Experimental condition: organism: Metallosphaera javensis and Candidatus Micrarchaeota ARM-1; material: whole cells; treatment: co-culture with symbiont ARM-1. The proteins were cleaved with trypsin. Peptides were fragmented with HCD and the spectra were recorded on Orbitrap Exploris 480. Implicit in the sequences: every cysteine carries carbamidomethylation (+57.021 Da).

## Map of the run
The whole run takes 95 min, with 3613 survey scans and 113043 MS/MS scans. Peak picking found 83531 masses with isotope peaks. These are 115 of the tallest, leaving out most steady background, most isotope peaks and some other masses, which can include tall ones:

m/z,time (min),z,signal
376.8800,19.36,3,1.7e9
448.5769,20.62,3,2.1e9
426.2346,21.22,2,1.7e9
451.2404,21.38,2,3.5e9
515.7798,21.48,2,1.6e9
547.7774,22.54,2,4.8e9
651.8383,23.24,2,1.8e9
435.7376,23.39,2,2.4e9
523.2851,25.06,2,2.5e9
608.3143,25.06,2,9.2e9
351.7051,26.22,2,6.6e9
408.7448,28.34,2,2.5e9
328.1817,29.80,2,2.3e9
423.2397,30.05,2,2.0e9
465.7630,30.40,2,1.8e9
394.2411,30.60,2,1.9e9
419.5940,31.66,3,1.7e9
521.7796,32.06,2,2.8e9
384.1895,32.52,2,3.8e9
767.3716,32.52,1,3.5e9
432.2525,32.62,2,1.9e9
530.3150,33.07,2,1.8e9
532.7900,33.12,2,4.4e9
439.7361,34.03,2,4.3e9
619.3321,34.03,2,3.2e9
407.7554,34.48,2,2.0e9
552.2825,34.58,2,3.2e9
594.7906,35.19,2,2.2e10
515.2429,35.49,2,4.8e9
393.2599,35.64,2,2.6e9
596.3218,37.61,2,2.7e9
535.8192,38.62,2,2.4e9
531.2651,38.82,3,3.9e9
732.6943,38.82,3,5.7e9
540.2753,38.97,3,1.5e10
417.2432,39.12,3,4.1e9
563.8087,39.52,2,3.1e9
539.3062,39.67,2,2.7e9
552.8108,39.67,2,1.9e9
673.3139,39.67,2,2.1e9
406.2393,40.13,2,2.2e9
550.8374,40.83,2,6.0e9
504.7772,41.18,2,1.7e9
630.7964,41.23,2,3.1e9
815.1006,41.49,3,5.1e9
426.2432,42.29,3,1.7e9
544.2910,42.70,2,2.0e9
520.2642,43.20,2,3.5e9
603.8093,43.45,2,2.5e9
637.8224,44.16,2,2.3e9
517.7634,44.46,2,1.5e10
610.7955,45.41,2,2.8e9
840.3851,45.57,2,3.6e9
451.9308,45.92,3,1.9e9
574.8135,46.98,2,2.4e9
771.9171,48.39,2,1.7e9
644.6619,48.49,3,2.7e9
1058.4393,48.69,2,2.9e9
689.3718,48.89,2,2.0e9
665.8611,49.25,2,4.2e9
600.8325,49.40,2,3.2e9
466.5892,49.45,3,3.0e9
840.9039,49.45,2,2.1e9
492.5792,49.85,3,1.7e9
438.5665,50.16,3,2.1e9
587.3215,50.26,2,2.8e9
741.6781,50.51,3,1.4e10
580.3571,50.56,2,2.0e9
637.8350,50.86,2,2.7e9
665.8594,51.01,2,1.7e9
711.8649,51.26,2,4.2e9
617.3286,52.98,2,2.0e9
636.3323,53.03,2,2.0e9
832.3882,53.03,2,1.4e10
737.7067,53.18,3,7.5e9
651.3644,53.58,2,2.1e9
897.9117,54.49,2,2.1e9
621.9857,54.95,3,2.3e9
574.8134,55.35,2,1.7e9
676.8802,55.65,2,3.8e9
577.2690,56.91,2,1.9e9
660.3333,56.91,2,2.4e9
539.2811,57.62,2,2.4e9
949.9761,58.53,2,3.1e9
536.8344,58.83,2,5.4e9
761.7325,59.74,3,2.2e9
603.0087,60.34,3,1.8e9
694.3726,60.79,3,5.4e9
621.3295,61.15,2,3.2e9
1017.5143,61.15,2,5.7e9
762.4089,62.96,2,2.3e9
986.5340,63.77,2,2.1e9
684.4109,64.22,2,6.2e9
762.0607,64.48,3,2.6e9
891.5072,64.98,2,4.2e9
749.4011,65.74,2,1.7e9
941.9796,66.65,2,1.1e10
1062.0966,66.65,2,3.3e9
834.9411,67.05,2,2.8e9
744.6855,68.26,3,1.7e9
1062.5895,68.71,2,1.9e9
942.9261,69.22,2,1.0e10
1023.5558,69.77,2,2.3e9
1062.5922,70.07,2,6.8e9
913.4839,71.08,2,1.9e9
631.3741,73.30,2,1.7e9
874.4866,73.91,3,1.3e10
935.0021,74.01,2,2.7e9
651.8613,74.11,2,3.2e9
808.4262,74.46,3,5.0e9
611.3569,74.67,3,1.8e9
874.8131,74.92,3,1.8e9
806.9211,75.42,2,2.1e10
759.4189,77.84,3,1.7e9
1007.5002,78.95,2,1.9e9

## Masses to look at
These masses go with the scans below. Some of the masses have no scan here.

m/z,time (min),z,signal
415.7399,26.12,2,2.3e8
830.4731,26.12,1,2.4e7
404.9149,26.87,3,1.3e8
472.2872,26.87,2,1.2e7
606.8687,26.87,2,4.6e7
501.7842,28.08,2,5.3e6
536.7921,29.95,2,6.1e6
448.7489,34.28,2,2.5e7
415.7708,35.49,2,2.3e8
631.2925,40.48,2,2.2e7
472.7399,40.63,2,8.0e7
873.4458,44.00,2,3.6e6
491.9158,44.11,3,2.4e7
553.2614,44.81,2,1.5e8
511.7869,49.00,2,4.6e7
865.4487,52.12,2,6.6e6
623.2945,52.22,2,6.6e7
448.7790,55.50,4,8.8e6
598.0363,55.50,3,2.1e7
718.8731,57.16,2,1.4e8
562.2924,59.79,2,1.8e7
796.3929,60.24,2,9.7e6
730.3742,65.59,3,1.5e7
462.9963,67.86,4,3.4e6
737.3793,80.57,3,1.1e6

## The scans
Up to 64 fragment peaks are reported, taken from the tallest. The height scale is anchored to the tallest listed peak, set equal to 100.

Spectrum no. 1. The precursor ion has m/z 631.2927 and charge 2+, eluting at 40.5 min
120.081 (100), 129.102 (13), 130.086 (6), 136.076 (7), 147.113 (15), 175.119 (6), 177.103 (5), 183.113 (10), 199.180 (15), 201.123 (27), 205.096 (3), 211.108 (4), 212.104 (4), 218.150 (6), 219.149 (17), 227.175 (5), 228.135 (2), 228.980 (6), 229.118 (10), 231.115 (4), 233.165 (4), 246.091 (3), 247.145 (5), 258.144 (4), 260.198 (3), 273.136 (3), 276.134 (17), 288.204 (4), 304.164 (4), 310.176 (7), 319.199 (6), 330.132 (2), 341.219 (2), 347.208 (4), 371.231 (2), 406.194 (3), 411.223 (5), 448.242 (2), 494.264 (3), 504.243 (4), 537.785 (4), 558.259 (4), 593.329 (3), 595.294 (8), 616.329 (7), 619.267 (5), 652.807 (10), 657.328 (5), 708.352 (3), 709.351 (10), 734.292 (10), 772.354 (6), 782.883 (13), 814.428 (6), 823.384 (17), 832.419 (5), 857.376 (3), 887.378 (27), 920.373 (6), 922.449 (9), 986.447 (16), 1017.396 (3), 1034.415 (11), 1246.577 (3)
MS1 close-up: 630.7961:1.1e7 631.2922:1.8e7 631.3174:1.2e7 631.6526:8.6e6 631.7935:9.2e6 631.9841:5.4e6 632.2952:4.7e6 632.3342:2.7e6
Fragment ions:
y1: 147.11
y2: 310.18
y3: 411.22
y4: 558.26
y5: 657.33
y6: 772.35
y7: 887.38
y8: 986.45
b3: 276.13
y1-18: 129.10
y1-17: 130.09
y4-64: 494.26
y5-64: 593.33
y6-64: 708.35
y7-64: 823.38
y8-64: 922.45
internal GFV: 304.16
internal VDD: 330.13
F immonium: 120.08
Y immonium: 136.08
Putative peptide: AGFVDDVM[Oxidation]TYK (0.99)

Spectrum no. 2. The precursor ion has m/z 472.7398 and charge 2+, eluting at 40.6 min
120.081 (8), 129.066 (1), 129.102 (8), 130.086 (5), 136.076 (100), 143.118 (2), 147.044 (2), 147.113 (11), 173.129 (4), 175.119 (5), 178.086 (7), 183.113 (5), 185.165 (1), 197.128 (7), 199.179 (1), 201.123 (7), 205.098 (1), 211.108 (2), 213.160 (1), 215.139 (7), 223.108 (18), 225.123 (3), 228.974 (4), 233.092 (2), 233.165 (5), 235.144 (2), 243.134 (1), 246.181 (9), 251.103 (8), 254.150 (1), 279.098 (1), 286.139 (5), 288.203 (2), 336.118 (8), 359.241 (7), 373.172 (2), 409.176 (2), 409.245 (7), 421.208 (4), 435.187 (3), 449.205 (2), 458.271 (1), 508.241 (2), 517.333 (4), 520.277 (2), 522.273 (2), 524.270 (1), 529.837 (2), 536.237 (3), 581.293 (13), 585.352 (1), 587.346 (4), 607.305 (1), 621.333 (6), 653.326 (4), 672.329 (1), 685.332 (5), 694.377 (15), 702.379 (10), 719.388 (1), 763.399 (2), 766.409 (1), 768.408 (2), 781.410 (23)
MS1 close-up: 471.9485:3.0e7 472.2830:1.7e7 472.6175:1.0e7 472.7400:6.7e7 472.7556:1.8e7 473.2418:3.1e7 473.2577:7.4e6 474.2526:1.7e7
Fragment ions:
y1: 147.11
y2: 246.18
y3: 409.25
y4: 524.27
y5: 581.29
y6: 694.38
y7: 781.41
b2: 251.10
b4: 421.21
b5: 536.24
y1-18: 129.10
y1-17: 130.09
y7-18: 763.40
b2-18: 233.09
a2: 223.11
a5: 508.24
internal SL-28: 173.13
internal SL-18: 183.11
internal SL: 201.12
internal DY: 279.10
internal LGD: 286.14
internal GDY: 336.12
internal SLGD: 373.17
internal GDYV: 435.19
internal LGDY: 449.21
Y immonium: 136.08
Putative peptide: YSLGDYVK (0.99)

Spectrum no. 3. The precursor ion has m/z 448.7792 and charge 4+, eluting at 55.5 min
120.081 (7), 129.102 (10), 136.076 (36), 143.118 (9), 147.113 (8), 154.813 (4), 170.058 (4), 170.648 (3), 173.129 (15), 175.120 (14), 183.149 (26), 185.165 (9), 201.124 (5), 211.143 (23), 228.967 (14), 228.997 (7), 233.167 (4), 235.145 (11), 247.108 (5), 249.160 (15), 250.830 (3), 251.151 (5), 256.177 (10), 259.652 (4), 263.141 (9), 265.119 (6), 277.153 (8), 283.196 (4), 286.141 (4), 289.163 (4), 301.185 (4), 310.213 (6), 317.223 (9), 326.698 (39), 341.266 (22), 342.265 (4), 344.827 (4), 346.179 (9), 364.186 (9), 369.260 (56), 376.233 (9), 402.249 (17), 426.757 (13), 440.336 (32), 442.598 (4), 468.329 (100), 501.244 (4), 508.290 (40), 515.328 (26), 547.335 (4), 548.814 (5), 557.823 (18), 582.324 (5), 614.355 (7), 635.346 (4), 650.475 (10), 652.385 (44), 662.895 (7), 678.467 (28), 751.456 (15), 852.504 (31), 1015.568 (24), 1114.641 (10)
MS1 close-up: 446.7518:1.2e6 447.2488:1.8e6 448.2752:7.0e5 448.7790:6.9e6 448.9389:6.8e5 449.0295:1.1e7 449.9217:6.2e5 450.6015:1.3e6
Fragment ions:
y1: 175.12
y2: 289.16
y3: 402.25
y4: 515.33
y5: 652.39
y5(2+): 326.70
y6: 751.46
y6(2+): 376.23
y7: 852.50
y7(2+): 426.76
y8: 1015.57
y8(2+): 508.29
y9: 1114.64
y9(2+): 557.82
y10(2+): 614.36
y11(2+): 662.90
b2: 256.18
b3: 369.26
b4: 468.33
b5(2+): 283.20
b6: 678.47
y9-18(2+): 548.81
b2-17(2+): 120.08
a3: 341.27
a4: 440.34
a6: 650.48
internal TV-28: 173.13
internal PL-28: 183.15
internal TV: 201.12
internal PL: 211.14
internal VY-28: 235.15
internal YT-18: 247.11
internal HL: 251.15
internal VY: 263.14
internal YT: 265.12
internal IVP: 310.21
internal VYT-18: 346.18
internal VYT: 364.19
internal YTVH: 501.24
Y immonium: 136.08
Putative peptide: RVIVPLVYTVHLLNR (0.99)

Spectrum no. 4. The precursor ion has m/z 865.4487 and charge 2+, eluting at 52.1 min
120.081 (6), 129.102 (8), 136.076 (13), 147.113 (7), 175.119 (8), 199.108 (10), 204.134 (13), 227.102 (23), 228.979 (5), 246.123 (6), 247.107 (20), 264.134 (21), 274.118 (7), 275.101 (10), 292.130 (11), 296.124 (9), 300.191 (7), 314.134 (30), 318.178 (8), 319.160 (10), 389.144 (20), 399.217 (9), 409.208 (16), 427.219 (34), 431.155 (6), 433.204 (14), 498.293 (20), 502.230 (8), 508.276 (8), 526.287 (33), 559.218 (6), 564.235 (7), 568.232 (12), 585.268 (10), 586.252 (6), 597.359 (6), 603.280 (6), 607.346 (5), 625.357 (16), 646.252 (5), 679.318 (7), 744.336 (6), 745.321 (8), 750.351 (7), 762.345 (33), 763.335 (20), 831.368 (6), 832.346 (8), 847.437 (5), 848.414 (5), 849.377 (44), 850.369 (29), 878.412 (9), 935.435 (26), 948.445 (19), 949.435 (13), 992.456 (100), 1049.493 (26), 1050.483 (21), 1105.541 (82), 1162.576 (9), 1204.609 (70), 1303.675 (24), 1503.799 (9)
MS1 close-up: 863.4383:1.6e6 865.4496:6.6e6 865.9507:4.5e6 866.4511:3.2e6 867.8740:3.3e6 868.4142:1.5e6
Fragment ions:
y1: 175.12
y7: 679.32
y8: 750.35
y10: 878.41
y11: 935.44
y12: 992.46
y13: 1105.54
y14: 1204.61
y15: 1303.68
y17: 1503.80
b2: 227.10
b3: 314.13
b4: 427.22
b5: 526.29
b6: 625.36
b3-18: 296.12
b4-18: 409.21
b5-18: 508.28
b6-18: 607.35
a2: 199.11
a5: 498.29
a6: 597.36
internal SLV: 300.19
Putative peptide: PESLVVLGGGAAGMSAASR (0.99)

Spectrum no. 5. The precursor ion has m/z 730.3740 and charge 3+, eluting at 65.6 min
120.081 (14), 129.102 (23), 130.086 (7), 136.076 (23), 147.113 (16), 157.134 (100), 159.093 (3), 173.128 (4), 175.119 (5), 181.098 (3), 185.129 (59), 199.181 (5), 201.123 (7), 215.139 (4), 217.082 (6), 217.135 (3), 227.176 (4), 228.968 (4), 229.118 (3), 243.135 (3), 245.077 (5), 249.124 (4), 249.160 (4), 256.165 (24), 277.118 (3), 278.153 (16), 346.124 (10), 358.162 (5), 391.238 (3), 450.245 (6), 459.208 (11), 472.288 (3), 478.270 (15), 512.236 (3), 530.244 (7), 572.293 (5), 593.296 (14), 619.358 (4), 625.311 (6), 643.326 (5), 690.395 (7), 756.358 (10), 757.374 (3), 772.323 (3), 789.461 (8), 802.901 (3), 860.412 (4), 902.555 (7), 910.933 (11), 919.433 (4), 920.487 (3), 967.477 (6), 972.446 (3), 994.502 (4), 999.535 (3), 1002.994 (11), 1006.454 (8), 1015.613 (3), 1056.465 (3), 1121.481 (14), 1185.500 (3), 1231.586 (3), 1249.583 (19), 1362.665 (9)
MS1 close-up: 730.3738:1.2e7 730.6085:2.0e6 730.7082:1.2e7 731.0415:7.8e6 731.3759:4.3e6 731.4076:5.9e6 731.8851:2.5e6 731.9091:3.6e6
Fragment ions: none made
Putative peptide: no peptide assigned

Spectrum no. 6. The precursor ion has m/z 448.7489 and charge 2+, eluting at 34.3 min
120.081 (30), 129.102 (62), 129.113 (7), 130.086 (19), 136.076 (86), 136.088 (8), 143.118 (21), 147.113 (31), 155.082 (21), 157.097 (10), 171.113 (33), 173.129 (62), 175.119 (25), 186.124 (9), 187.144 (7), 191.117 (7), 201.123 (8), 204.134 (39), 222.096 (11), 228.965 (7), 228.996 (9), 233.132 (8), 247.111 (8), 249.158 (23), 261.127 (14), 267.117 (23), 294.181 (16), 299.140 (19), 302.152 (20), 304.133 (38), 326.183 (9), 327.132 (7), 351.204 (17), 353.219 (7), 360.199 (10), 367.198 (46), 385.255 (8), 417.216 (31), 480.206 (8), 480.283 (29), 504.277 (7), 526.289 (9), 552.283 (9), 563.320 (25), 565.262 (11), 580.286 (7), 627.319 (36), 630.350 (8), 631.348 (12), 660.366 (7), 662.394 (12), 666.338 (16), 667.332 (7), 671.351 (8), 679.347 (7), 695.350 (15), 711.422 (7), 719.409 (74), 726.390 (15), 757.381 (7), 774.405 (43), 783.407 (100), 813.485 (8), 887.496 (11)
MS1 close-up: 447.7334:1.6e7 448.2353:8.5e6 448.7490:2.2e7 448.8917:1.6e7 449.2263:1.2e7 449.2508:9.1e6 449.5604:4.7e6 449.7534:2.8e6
Fragment ions:
y1: 147.11
y2: 204.13
y4: 480.28
y5: 627.32
y6: 726.39
y7: 783.41
b2: 171.11
b4: 417.22
b5: 580.29
y1-18: 129.10
y1-17: 130.09
y2-18: 186.12
y5-64: 563.32
y7-64: 719.41
b4-64: 353.22
a2: 143.12
a5: 552.28
internal GVM[Oxidation]: 304.13
Y immonium: 136.08
Putative peptide: IGVM[Oxidation]YLGK (0.99)

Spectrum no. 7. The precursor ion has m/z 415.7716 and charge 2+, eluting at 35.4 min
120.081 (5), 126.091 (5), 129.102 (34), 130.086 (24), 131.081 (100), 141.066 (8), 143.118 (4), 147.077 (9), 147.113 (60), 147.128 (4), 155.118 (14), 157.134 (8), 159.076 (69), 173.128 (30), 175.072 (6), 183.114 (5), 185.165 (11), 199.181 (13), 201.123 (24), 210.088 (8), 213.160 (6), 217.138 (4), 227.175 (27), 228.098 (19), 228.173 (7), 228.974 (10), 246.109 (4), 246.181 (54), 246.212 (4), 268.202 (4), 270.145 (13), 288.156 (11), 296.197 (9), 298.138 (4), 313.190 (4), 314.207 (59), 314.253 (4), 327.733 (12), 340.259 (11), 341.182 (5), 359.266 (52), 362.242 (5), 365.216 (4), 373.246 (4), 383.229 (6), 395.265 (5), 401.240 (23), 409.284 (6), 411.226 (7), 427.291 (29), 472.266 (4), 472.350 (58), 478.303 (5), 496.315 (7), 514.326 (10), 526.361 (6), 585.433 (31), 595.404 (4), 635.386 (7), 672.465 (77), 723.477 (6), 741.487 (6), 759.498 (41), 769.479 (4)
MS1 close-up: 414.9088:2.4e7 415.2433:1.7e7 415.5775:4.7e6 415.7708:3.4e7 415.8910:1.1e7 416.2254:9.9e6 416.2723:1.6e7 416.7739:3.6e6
Fragment ions:
y1: 147.11
y2: 246.18
y3: 359.27
y4: 472.35
y5: 585.43
y6: 672.47
y7: 759.50
b2: 159.08
b3: 246.11
y1-18: 129.10
y1-17: 130.09
y6-18(2+): 327.73
y7-18: 741.49
b2-18: 141.07
b3-18: 228.10
b4-18: 341.18
a2: 131.08
internal SS-28: 147.08
internal SL-28: 173.13
internal SS: 175.07
internal SL-18: 183.11
internal LV-28: 185.17
internal LI-28: 199.18
internal SL: 201.12
internal LV: 213.16
internal LI: 227.18
internal SSL-18: 270.15
internal SSL: 288.16
internal SLI-18: 296.20
internal SLI: 314.21
internal LIL: 340.26
internal SSLI: 401.24
internal SLIL: 427.29
Putative peptide: ASSLILVK (0.80) / ASSIILVK (0.20)
Leucine and isoleucine cannot be told apart here.

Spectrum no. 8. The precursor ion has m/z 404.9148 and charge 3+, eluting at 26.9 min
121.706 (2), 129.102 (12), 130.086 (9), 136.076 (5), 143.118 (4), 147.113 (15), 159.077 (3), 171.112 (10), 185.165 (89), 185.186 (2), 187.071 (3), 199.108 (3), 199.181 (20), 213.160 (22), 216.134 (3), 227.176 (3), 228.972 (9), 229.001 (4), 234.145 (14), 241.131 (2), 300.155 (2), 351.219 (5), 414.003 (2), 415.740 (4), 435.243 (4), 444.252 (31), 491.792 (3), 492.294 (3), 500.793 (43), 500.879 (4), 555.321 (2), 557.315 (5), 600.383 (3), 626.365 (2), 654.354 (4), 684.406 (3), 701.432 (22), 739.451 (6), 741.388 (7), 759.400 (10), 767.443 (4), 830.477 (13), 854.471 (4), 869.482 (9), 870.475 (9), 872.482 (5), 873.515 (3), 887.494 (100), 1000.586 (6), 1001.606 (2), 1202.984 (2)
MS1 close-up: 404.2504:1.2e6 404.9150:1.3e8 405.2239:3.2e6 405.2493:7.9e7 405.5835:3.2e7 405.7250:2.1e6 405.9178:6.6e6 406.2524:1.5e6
Fragment ions:
y1: 147.11
y2: 234.15
y5: 600.38
y6: 701.43
y6(2+): 351.22
y7: 830.48
y7(2+): 415.74
y8: 887.49
y8(2+): 444.25
y9: 1000.59
y9(2+): 500.79
b2: 213.16
y1-18: 129.10
y1-17: 130.09
y2-18: 216.13
y6-17: 684.41
y8-18: 869.48
y8-17: 870.48
y8-18(2+): 435.24
y9-18(2+): 491.79
a2: 185.17
internal IG-28: 143.12
internal GE-28: 159.08
internal IG: 171.11
internal GE: 187.07
internal II-28: 199.18
internal II: 227.18
internal IGE: 300.16
y9-18(2+) iso1: 492.29
Putative peptide: VIIGETRPLSK (0.99)

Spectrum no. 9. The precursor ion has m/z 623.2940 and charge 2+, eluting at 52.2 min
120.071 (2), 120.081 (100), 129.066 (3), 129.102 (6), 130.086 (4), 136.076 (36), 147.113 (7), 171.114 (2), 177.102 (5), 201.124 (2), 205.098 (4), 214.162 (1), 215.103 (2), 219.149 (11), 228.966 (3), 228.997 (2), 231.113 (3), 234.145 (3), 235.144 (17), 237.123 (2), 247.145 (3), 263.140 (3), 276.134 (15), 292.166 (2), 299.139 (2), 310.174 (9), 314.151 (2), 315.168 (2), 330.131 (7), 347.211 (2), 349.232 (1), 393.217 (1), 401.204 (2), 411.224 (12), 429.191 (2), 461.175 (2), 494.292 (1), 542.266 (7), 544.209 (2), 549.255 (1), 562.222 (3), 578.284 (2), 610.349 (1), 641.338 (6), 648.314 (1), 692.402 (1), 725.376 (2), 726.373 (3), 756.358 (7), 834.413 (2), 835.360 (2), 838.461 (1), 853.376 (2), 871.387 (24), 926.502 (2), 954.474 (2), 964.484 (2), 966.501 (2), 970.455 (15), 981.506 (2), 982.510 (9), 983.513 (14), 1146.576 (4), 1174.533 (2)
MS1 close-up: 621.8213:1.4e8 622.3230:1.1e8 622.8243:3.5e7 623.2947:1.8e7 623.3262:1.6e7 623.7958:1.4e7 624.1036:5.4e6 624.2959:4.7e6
Against scan 1, this peptide measures about 16.00 Da lighter. Recurring here: that scan's b3, y1, y2 and y3. Moved by the same mass: scan 1's y4 to 542.27, y5 to 641.34, y6 to 756.36, y7 to 871.39, y8 to 970.46.
Fragment ions:
y1: 147.11
y2: 310.17
y3: 411.22
y4: 542.27
y5: 641.34
y6: 756.36
y7: 871.39
y8: 970.46
b2: 129.07
b3: 276.13
b8: 835.36
y1-18: 129.10
y1-17: 130.09
y2-18: 292.17
y3-18: 393.22
y7-18: 853.38
internal GF-28: 177.10
internal GF: 205.10
internal VD: 215.10
internal FV-28: 219.15
internal FV: 247.15
internal VDD: 330.13
F immonium: 120.08
Y immonium: 136.08
Putative peptide: AGFVDDVMTYK (0.99)

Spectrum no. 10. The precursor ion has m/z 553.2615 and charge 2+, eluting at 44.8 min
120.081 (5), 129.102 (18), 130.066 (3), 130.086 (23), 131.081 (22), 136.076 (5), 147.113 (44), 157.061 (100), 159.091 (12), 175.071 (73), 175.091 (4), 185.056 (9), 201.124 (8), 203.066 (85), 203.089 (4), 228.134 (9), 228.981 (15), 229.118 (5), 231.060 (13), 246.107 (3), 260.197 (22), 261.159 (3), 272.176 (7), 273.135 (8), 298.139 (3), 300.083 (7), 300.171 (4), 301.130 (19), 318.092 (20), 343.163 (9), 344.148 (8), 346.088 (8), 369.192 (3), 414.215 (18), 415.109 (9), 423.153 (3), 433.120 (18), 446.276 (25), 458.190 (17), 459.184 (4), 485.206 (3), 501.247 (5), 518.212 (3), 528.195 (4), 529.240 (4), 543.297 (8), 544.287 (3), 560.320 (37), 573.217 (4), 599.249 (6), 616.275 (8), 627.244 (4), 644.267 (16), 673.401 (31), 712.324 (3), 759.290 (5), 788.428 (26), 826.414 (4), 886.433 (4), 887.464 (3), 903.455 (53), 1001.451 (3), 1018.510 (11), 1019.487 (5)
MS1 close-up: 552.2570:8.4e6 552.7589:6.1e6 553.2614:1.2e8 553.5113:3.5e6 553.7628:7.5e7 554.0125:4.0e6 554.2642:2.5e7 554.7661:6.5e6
Fragment ions: none made
Putative peptide: unassigned

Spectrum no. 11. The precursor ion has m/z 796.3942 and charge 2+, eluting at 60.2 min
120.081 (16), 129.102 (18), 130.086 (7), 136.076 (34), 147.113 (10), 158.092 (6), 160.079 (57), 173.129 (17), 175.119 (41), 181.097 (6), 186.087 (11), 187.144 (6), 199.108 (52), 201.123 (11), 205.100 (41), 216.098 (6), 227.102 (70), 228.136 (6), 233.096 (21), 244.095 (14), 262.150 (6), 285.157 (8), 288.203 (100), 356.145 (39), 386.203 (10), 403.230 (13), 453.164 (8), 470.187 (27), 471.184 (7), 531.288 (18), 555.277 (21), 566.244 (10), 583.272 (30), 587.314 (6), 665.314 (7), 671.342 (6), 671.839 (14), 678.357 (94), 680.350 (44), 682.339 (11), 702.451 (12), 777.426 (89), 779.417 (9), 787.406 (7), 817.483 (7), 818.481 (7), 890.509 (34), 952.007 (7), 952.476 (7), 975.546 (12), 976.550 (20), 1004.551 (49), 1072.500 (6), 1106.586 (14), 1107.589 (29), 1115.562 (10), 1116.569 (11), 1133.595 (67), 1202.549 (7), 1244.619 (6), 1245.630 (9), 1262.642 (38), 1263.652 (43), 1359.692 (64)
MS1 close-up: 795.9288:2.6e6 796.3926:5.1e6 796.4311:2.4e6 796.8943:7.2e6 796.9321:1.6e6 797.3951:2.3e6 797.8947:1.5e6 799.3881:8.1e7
Fragment ions:
y1: 175.12
y2: 288.20
y3: 403.23
y4: 531.29
y5: 678.36
y6: 777.43
y7: 890.51
y8: 1004.55
y9: 1133.60
y10: 1262.64
y11: 1359.69
y11(2+): 680.35
b2: 233.10
y1-17: 158.09
y3-17: 386.20
y9-17: 1116.57
y10-18: 1244.62
y11-18(2+): 671.34
y11-17(2+): 671.84
a2: 205.10
internal TP-18: 181.10
internal TP: 199.11
internal EN-28: 216.10
internal PE: 227.10
internal NL: 228.14
internal EN: 244.10
internal PEE: 356.15
internal PEEN: 470.19
internal PEENL: 583.27
internal PEENLV: 682.34
F immonium: 120.08
y10-18 iso1: 1245.63
y10 iso1: 1263.65
Putative peptide: MTPEENLVFQDLR (0.99)

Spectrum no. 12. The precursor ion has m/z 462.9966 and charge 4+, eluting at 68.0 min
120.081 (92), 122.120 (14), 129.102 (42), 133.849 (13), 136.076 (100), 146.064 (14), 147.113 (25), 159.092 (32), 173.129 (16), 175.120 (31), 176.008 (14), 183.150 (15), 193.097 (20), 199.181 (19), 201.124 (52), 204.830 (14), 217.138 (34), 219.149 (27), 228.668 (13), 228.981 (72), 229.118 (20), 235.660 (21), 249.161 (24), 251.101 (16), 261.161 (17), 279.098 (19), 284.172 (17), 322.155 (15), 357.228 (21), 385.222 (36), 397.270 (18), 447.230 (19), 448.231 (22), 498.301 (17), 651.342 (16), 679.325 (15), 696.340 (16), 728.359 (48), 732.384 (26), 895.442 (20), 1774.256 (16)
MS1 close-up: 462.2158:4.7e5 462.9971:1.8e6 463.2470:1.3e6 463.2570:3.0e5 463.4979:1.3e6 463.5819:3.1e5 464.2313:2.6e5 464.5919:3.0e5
Fragment ions:
y1: 147.11
y2: 284.17
y3: 447.23
y5: 732.38
y6: 895.44
y6(2+): 448.23
b3: 385.22
b4: 498.30
b6: 728.36
y1-18: 129.10
a3: 357.23
Y immonium: 136.08
W immonium: 159.09
Putative peptide: IRDIDDLIYWVYHK (0.99)

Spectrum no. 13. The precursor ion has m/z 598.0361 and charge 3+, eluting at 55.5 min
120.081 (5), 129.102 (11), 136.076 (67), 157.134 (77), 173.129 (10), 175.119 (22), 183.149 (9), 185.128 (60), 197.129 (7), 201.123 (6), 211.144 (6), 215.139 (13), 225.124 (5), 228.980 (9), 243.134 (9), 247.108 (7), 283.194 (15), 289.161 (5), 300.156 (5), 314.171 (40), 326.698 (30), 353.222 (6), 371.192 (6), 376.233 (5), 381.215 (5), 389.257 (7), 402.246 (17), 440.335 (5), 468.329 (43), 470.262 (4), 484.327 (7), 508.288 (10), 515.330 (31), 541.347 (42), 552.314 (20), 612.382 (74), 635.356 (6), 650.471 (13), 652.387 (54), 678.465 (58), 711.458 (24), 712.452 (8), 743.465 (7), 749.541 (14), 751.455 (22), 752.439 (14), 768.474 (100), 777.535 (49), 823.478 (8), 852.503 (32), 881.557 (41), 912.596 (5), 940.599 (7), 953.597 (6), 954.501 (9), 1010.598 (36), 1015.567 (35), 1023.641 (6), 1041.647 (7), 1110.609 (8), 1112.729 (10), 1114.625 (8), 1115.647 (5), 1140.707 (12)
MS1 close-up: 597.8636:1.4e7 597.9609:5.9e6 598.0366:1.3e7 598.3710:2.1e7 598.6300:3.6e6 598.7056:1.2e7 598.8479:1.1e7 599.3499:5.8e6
Same neutral mass as scan 3, at another charge and at about the same time. Recurring here: that scan's y5, y5(2+), y6, y6(2+), y7, y8, y8(2+) and y9.
Fragment ions:
y1: 175.12
y2: 289.16
y3: 402.25
y4: 515.33
y5: 652.39
y5(2+): 326.70
y6: 751.46
y6(2+): 376.23
y7: 852.50
y8: 1015.57
y8(2+): 508.29
y9: 1114.63
b4: 468.33
b5(2+): 283.19
b6: 678.47
b7: 777.54
b8: 940.60
b9: 1041.65
b10: 1140.71
y5-17: 635.36
b9-18: 1023.64
b13-18(2+): 743.47
a4: 440.34
a6: 650.47
a7: 749.54
a8: 912.60
internal TV-28: 173.13
internal PL-28: 183.15
internal VP: 197.13
internal TV: 201.12
internal PL: 211.14
Y immonium: 136.08
Putative peptide: RVIVPLVYTVHLLNR (0.99)

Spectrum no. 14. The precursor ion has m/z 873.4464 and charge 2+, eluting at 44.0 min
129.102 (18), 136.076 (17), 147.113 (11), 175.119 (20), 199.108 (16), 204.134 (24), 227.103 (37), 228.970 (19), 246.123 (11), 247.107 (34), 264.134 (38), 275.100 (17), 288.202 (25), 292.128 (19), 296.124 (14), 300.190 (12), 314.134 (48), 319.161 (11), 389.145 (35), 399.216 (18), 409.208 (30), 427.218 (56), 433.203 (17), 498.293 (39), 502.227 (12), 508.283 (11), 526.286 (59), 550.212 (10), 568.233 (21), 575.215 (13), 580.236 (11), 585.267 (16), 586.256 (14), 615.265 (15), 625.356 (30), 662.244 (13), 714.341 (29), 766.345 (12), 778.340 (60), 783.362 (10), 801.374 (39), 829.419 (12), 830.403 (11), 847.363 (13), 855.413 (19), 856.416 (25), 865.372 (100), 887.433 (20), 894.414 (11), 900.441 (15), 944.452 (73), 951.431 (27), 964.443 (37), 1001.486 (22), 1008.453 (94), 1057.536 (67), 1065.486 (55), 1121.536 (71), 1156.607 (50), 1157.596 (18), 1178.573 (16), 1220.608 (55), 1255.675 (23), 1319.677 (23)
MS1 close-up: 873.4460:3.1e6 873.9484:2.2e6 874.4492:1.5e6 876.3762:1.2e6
Compared with scan 4, the neutral mass is about 16.00 Da heavier. Recurring here: scan 4's b2, b3, b4, b5, b6 and y1. Moved by the same mass: that scan's y8 to 766.35, y10 to 894.41, y11 to 951.43, y12 to 1008.45, y13 to 1121.54.
Fragment ions:
y1: 175.12
y8: 766.35
y10: 894.41
y11: 951.43
y12: 1008.45
y13: 1121.54
y14: 1220.61
y15: 1319.68
b2: 227.10
b3: 314.13
b4: 427.22
b5: 526.29
b6: 625.36
y11-64: 887.43
y12-64: 944.45
y13-64: 1057.54
y14-64: 1156.61
y15-64: 1255.68
b3-18: 296.12
b4-18: 409.21
a2: 199.11
a5: 498.29
internal SLV: 300.19
Putative peptide: PESLVVLGGGAAGM[Oxidation]SAASR (0.99)

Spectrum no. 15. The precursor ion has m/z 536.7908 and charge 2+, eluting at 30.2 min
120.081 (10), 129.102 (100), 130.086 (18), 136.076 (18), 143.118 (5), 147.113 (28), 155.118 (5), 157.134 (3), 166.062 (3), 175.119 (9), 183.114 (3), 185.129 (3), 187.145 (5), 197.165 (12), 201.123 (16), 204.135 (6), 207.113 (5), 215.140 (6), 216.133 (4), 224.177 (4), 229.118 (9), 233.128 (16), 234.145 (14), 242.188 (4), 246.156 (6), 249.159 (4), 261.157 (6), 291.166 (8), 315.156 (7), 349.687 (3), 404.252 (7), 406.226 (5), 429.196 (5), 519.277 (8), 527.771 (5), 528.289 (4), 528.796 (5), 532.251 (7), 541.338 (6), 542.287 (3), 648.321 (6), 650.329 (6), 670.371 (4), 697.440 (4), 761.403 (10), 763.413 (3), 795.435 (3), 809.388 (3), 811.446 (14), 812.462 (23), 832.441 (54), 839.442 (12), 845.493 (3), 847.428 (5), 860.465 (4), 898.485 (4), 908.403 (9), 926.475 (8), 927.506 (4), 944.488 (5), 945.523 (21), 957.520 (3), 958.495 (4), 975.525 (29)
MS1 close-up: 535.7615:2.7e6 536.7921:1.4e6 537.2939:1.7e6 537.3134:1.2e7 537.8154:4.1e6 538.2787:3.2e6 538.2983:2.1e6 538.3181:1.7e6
Fragment ions:
y1: 147.11
y2: 234.15
y5: 541.34
y6: 697.44
y7: 812.46
y8: 975.53
b4: 532.25
b5(2+): 315.16
b7: 839.44
b8: 926.48
y1-18: 129.10
y1-17: 130.09
y2-18: 216.13
y7-17: 795.44
y8-18: 957.52
y8-17: 958.50
a2: 233.13
a7: 811.45
a8: 898.49
Y immonium: 136.08
Putative peptide: PYDRPPLSK (0.99)

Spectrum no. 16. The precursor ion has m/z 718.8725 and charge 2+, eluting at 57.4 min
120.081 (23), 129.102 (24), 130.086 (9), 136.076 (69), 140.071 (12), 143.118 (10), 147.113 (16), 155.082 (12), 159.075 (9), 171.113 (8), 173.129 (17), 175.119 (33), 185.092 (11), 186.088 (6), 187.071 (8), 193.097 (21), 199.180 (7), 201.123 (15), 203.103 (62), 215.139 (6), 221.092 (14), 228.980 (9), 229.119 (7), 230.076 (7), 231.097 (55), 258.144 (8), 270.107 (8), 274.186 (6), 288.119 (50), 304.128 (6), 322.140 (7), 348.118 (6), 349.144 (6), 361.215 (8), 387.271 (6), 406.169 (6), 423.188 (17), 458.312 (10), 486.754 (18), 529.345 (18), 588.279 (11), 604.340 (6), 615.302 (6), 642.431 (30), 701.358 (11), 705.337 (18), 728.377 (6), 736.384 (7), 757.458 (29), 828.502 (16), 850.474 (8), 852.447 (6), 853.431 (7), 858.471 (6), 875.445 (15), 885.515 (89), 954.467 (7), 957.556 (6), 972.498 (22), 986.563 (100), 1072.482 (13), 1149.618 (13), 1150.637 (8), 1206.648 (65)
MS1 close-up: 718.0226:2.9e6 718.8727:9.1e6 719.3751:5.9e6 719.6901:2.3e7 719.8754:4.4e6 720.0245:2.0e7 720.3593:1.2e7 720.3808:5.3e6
Fragment ions:
y1: 175.12
y2: 274.19
y3: 387.27
y4: 458.31
y5: 529.35
y6: 642.43
y7: 757.46
y8: 828.50
y9: 885.52
y10: 986.56
y11: 1149.62
y12: 1206.65
b2: 231.10
b3: 288.12
b3-18: 270.11
a2: 203.10
internal TG: 159.08
internal EG: 187.07
internal GY-28: 193.10
internal DL-28: 201.12
internal GY: 221.09
internal DL: 229.12
internal GYT-18: 304.13
internal GYT: 322.14
Y immonium: 136.08
Putative peptide: TEGYTGADLAALVR (0.99)

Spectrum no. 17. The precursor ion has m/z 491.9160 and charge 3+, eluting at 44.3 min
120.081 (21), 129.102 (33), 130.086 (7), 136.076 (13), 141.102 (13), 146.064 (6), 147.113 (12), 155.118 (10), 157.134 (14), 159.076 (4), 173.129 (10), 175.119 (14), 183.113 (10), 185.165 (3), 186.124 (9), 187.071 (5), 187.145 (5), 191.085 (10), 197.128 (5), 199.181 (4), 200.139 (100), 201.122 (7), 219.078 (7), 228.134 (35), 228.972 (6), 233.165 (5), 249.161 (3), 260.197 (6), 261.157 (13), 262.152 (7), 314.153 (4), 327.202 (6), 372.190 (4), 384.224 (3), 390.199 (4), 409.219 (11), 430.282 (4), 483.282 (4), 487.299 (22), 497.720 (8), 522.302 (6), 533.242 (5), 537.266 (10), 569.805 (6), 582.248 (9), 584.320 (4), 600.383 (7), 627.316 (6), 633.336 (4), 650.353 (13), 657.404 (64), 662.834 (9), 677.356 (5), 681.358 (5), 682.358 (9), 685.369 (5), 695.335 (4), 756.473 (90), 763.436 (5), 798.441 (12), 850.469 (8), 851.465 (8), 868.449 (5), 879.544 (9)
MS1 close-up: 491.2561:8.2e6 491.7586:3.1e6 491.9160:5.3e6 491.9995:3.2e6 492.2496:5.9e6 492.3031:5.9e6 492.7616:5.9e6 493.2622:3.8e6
Fragment ions:
y1: 175.12
y2: 262.15
y3: 409.22
y4: 522.30
y5: 650.35
y6(2+): 390.20
b5: 582.25
b6: 695.34
y5-17: 633.34
F immonium: 120.08
Putative peptide: VSHEEIEQLFSR (0.90)

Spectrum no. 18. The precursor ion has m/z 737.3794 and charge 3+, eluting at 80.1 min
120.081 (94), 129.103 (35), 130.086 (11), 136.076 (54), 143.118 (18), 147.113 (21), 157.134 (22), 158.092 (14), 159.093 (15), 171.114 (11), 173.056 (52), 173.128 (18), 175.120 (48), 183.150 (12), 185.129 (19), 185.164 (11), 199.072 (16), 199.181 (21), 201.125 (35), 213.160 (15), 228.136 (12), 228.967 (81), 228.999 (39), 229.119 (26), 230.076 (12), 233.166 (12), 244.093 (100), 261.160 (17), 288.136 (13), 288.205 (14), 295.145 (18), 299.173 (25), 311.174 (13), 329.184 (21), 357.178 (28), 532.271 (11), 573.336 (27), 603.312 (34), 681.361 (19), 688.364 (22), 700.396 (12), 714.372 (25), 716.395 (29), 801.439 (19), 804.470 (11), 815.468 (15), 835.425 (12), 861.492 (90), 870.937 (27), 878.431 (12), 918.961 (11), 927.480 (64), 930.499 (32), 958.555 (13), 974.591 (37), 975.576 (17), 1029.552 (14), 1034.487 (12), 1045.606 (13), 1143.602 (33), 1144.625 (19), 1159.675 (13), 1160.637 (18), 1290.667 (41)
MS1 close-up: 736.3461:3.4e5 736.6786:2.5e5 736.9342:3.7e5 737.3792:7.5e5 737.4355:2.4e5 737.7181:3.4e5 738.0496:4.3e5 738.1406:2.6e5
Fragment ions: none made
Putative peptide: no peptide assigned

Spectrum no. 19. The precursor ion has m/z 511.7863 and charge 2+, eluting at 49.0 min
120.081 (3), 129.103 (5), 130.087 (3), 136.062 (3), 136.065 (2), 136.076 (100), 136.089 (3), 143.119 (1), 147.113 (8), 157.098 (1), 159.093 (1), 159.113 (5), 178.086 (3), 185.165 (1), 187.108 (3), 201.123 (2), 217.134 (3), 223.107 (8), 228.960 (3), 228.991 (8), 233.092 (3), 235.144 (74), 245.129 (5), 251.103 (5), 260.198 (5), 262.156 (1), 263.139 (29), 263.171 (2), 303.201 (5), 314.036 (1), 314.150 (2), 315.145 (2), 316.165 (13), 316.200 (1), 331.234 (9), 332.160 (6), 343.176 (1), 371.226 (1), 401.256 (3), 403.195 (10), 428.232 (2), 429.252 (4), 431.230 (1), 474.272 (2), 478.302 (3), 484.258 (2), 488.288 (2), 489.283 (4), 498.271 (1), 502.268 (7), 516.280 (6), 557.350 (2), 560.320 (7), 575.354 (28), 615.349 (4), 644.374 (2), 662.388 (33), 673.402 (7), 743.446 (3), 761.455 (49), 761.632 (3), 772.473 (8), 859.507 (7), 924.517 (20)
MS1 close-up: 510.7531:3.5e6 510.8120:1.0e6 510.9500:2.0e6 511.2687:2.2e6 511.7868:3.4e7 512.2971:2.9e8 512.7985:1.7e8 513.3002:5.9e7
Fragment ions:
y1: 147.11
y3: 303.20
y4: 489.28
y5: 560.32
y6: 673.40
y7: 772.47
y8: 859.51
b2: 251.10
y1-18: 129.10
y1-17: 130.09
b2-18: 233.09
b3-18: 332.16
b5-18: 516.28
a2: 223.11
internal AWG: 315.15
internal WGV: 343.18
internal IAWG: 428.23
Y immonium: 136.08
W immonium: 159.09
Putative peptide: YSVIAWGVK (0.99)

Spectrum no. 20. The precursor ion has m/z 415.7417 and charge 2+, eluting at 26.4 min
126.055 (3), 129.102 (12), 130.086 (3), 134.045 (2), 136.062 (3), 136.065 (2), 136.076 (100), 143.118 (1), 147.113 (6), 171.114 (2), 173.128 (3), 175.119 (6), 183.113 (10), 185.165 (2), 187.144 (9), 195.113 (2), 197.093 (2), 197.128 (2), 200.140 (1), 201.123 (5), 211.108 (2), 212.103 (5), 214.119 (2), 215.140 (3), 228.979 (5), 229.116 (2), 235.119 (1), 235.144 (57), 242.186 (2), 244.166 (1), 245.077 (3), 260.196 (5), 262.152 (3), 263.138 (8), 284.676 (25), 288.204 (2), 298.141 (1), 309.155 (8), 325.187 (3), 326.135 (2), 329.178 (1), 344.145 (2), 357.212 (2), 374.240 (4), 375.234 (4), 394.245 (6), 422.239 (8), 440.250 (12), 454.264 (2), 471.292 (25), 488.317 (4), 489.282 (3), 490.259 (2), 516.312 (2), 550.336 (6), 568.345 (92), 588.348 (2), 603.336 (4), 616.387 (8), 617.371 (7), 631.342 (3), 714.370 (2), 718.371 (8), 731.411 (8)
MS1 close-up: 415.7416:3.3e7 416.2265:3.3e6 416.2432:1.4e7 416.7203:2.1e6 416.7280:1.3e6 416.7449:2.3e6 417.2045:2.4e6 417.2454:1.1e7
Fragment ions:
y1: 147.11
y2: 260.20
y3: 374.24
y4: 471.29
y5: 568.35
y5(2+): 284.68
y6: 731.41
b2: 263.14
y1-18: 129.10
y1-17: 130.09
y2-18: 242.19
y3-17: 357.21
y4-17: 454.26
a2: 235.14
internal PP: 195.11
internal PN: 212.10
internal PPN: 309.16
internal PNL: 325.19
internal PPNL: 422.24
Y immonium: 136.08
Putative peptide: VYPPNLK (0.98)

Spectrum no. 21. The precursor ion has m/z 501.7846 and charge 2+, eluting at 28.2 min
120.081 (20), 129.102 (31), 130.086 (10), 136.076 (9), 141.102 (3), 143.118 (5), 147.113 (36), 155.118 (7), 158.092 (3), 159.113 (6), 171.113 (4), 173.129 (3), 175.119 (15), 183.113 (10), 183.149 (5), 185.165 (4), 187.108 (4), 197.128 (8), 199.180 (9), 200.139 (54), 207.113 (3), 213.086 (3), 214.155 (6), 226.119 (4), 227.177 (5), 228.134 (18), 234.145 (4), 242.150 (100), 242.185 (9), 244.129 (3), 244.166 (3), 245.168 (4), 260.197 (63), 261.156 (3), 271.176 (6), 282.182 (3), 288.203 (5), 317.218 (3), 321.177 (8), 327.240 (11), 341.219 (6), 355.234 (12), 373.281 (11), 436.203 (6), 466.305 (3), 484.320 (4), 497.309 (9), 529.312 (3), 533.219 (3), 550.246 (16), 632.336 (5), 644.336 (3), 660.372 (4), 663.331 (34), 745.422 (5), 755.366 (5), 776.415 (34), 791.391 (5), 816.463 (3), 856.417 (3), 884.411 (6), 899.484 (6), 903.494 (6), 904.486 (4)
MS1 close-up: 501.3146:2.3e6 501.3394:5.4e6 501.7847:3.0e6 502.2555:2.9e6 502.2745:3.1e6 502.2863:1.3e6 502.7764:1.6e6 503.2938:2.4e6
Fragment ions:
y1: 147.11
y5: 497.31
y6: 660.37
y8: 816.46
y9: 903.49
b2: 187.11
b3: 244.13
y1-18: 129.10
y1-17: 130.09
b3-18: 226.12
a2: 159.11
Y immonium: 136.08
Putative peptide: VSGVYPGPVK (0.90)

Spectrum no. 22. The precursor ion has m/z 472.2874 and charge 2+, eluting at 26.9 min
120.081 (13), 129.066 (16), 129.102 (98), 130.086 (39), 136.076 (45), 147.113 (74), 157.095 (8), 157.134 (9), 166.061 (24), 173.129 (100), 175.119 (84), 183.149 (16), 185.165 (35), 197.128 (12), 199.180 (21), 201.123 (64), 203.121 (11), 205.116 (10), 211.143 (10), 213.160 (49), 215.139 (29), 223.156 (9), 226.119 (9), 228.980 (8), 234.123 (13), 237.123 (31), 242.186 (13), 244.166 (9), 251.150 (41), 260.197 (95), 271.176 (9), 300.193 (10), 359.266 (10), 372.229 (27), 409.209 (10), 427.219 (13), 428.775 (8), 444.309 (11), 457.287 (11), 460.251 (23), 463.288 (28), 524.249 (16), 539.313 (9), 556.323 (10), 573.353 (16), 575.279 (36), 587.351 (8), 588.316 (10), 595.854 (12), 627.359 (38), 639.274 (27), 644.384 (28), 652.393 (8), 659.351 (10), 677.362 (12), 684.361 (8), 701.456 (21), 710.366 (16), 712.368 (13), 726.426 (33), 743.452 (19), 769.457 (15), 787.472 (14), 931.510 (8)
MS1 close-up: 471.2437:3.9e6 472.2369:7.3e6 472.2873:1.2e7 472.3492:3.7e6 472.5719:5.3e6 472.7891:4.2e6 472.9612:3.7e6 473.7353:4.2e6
Fragment ions:
y1: 175.12
y3: 444.31
y5: 644.38
y6: 743.45
y6(2+): 372.23
y7(2+): 428.78
b2: 201.12
b3: 300.19
b7: 769.46
y4-17: 556.32
y5-17: 627.36
y6-17: 726.43
a2: 173.13
Putative peptide: SLVAELRR (0.90)

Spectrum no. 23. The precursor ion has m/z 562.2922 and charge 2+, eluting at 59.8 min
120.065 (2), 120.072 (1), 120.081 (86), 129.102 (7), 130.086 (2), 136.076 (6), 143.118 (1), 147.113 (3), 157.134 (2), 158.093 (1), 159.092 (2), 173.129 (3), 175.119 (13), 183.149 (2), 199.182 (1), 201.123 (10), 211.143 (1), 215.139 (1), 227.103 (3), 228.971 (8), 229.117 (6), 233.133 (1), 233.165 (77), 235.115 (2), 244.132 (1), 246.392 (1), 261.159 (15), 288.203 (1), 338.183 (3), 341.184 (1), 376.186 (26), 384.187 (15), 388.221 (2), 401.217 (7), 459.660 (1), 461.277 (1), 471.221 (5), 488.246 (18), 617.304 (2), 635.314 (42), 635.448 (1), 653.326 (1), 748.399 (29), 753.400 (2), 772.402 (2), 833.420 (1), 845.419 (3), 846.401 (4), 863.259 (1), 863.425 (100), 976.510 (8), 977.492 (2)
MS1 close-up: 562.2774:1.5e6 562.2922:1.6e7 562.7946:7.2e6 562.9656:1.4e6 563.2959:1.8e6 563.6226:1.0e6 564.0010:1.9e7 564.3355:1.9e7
Fragment ions:
y1: 175.12
y3: 401.22
y4: 488.25
y5: 635.31
y6: 748.40
y7: 863.43
y8: 976.51
b2: 261.16
b3: 376.19
y1-17: 158.09
y3-17: 384.19
y4-17: 471.22
y5-18: 617.30
y7-18: 845.42
y7-17: 846.40
a2: 233.17
internal ID-28: 201.12
internal PE: 227.10
internal ID: 229.12
F immonium: 120.08
Putative peptide: FIDIFSPER (0.99)

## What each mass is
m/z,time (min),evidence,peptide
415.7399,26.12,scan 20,VYPPNLK
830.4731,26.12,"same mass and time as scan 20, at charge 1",VYPPNLK
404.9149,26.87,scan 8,VIIGETRPLSK
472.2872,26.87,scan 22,SLVAELRR
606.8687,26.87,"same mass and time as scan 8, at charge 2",VIIGETRPLSK
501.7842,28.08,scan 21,VSGVYPGPVK
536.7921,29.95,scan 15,PYDRPPLSK
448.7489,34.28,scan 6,IGVM[Oxidation]YLGK
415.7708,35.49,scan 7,ASSLILVK (I or L uncertain)
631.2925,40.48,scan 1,AGFVDDVM[Oxidation]TYK
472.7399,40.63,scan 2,YSLGDYVK
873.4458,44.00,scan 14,PESLVVLGGGAAGM[Oxidation]SAASR
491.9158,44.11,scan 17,VSHEEIEQLFSR
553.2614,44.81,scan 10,unlabelled
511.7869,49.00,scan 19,YSVIAWGVK
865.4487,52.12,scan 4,PESLVVLGGGAAGMSAASR
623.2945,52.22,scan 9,AGFVDDVMTYK
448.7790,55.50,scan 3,RVIVPLVYTVHLLNR
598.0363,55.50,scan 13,RVIVPLVYTVHLLNR
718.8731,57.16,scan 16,TEGYTGADLAALVR
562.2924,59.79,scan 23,FIDIFSPER
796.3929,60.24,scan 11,MTPEENLVFQDLR
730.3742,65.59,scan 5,unlabelled
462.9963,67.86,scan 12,IRDIDDLIYWVYHK
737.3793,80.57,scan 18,unlabelled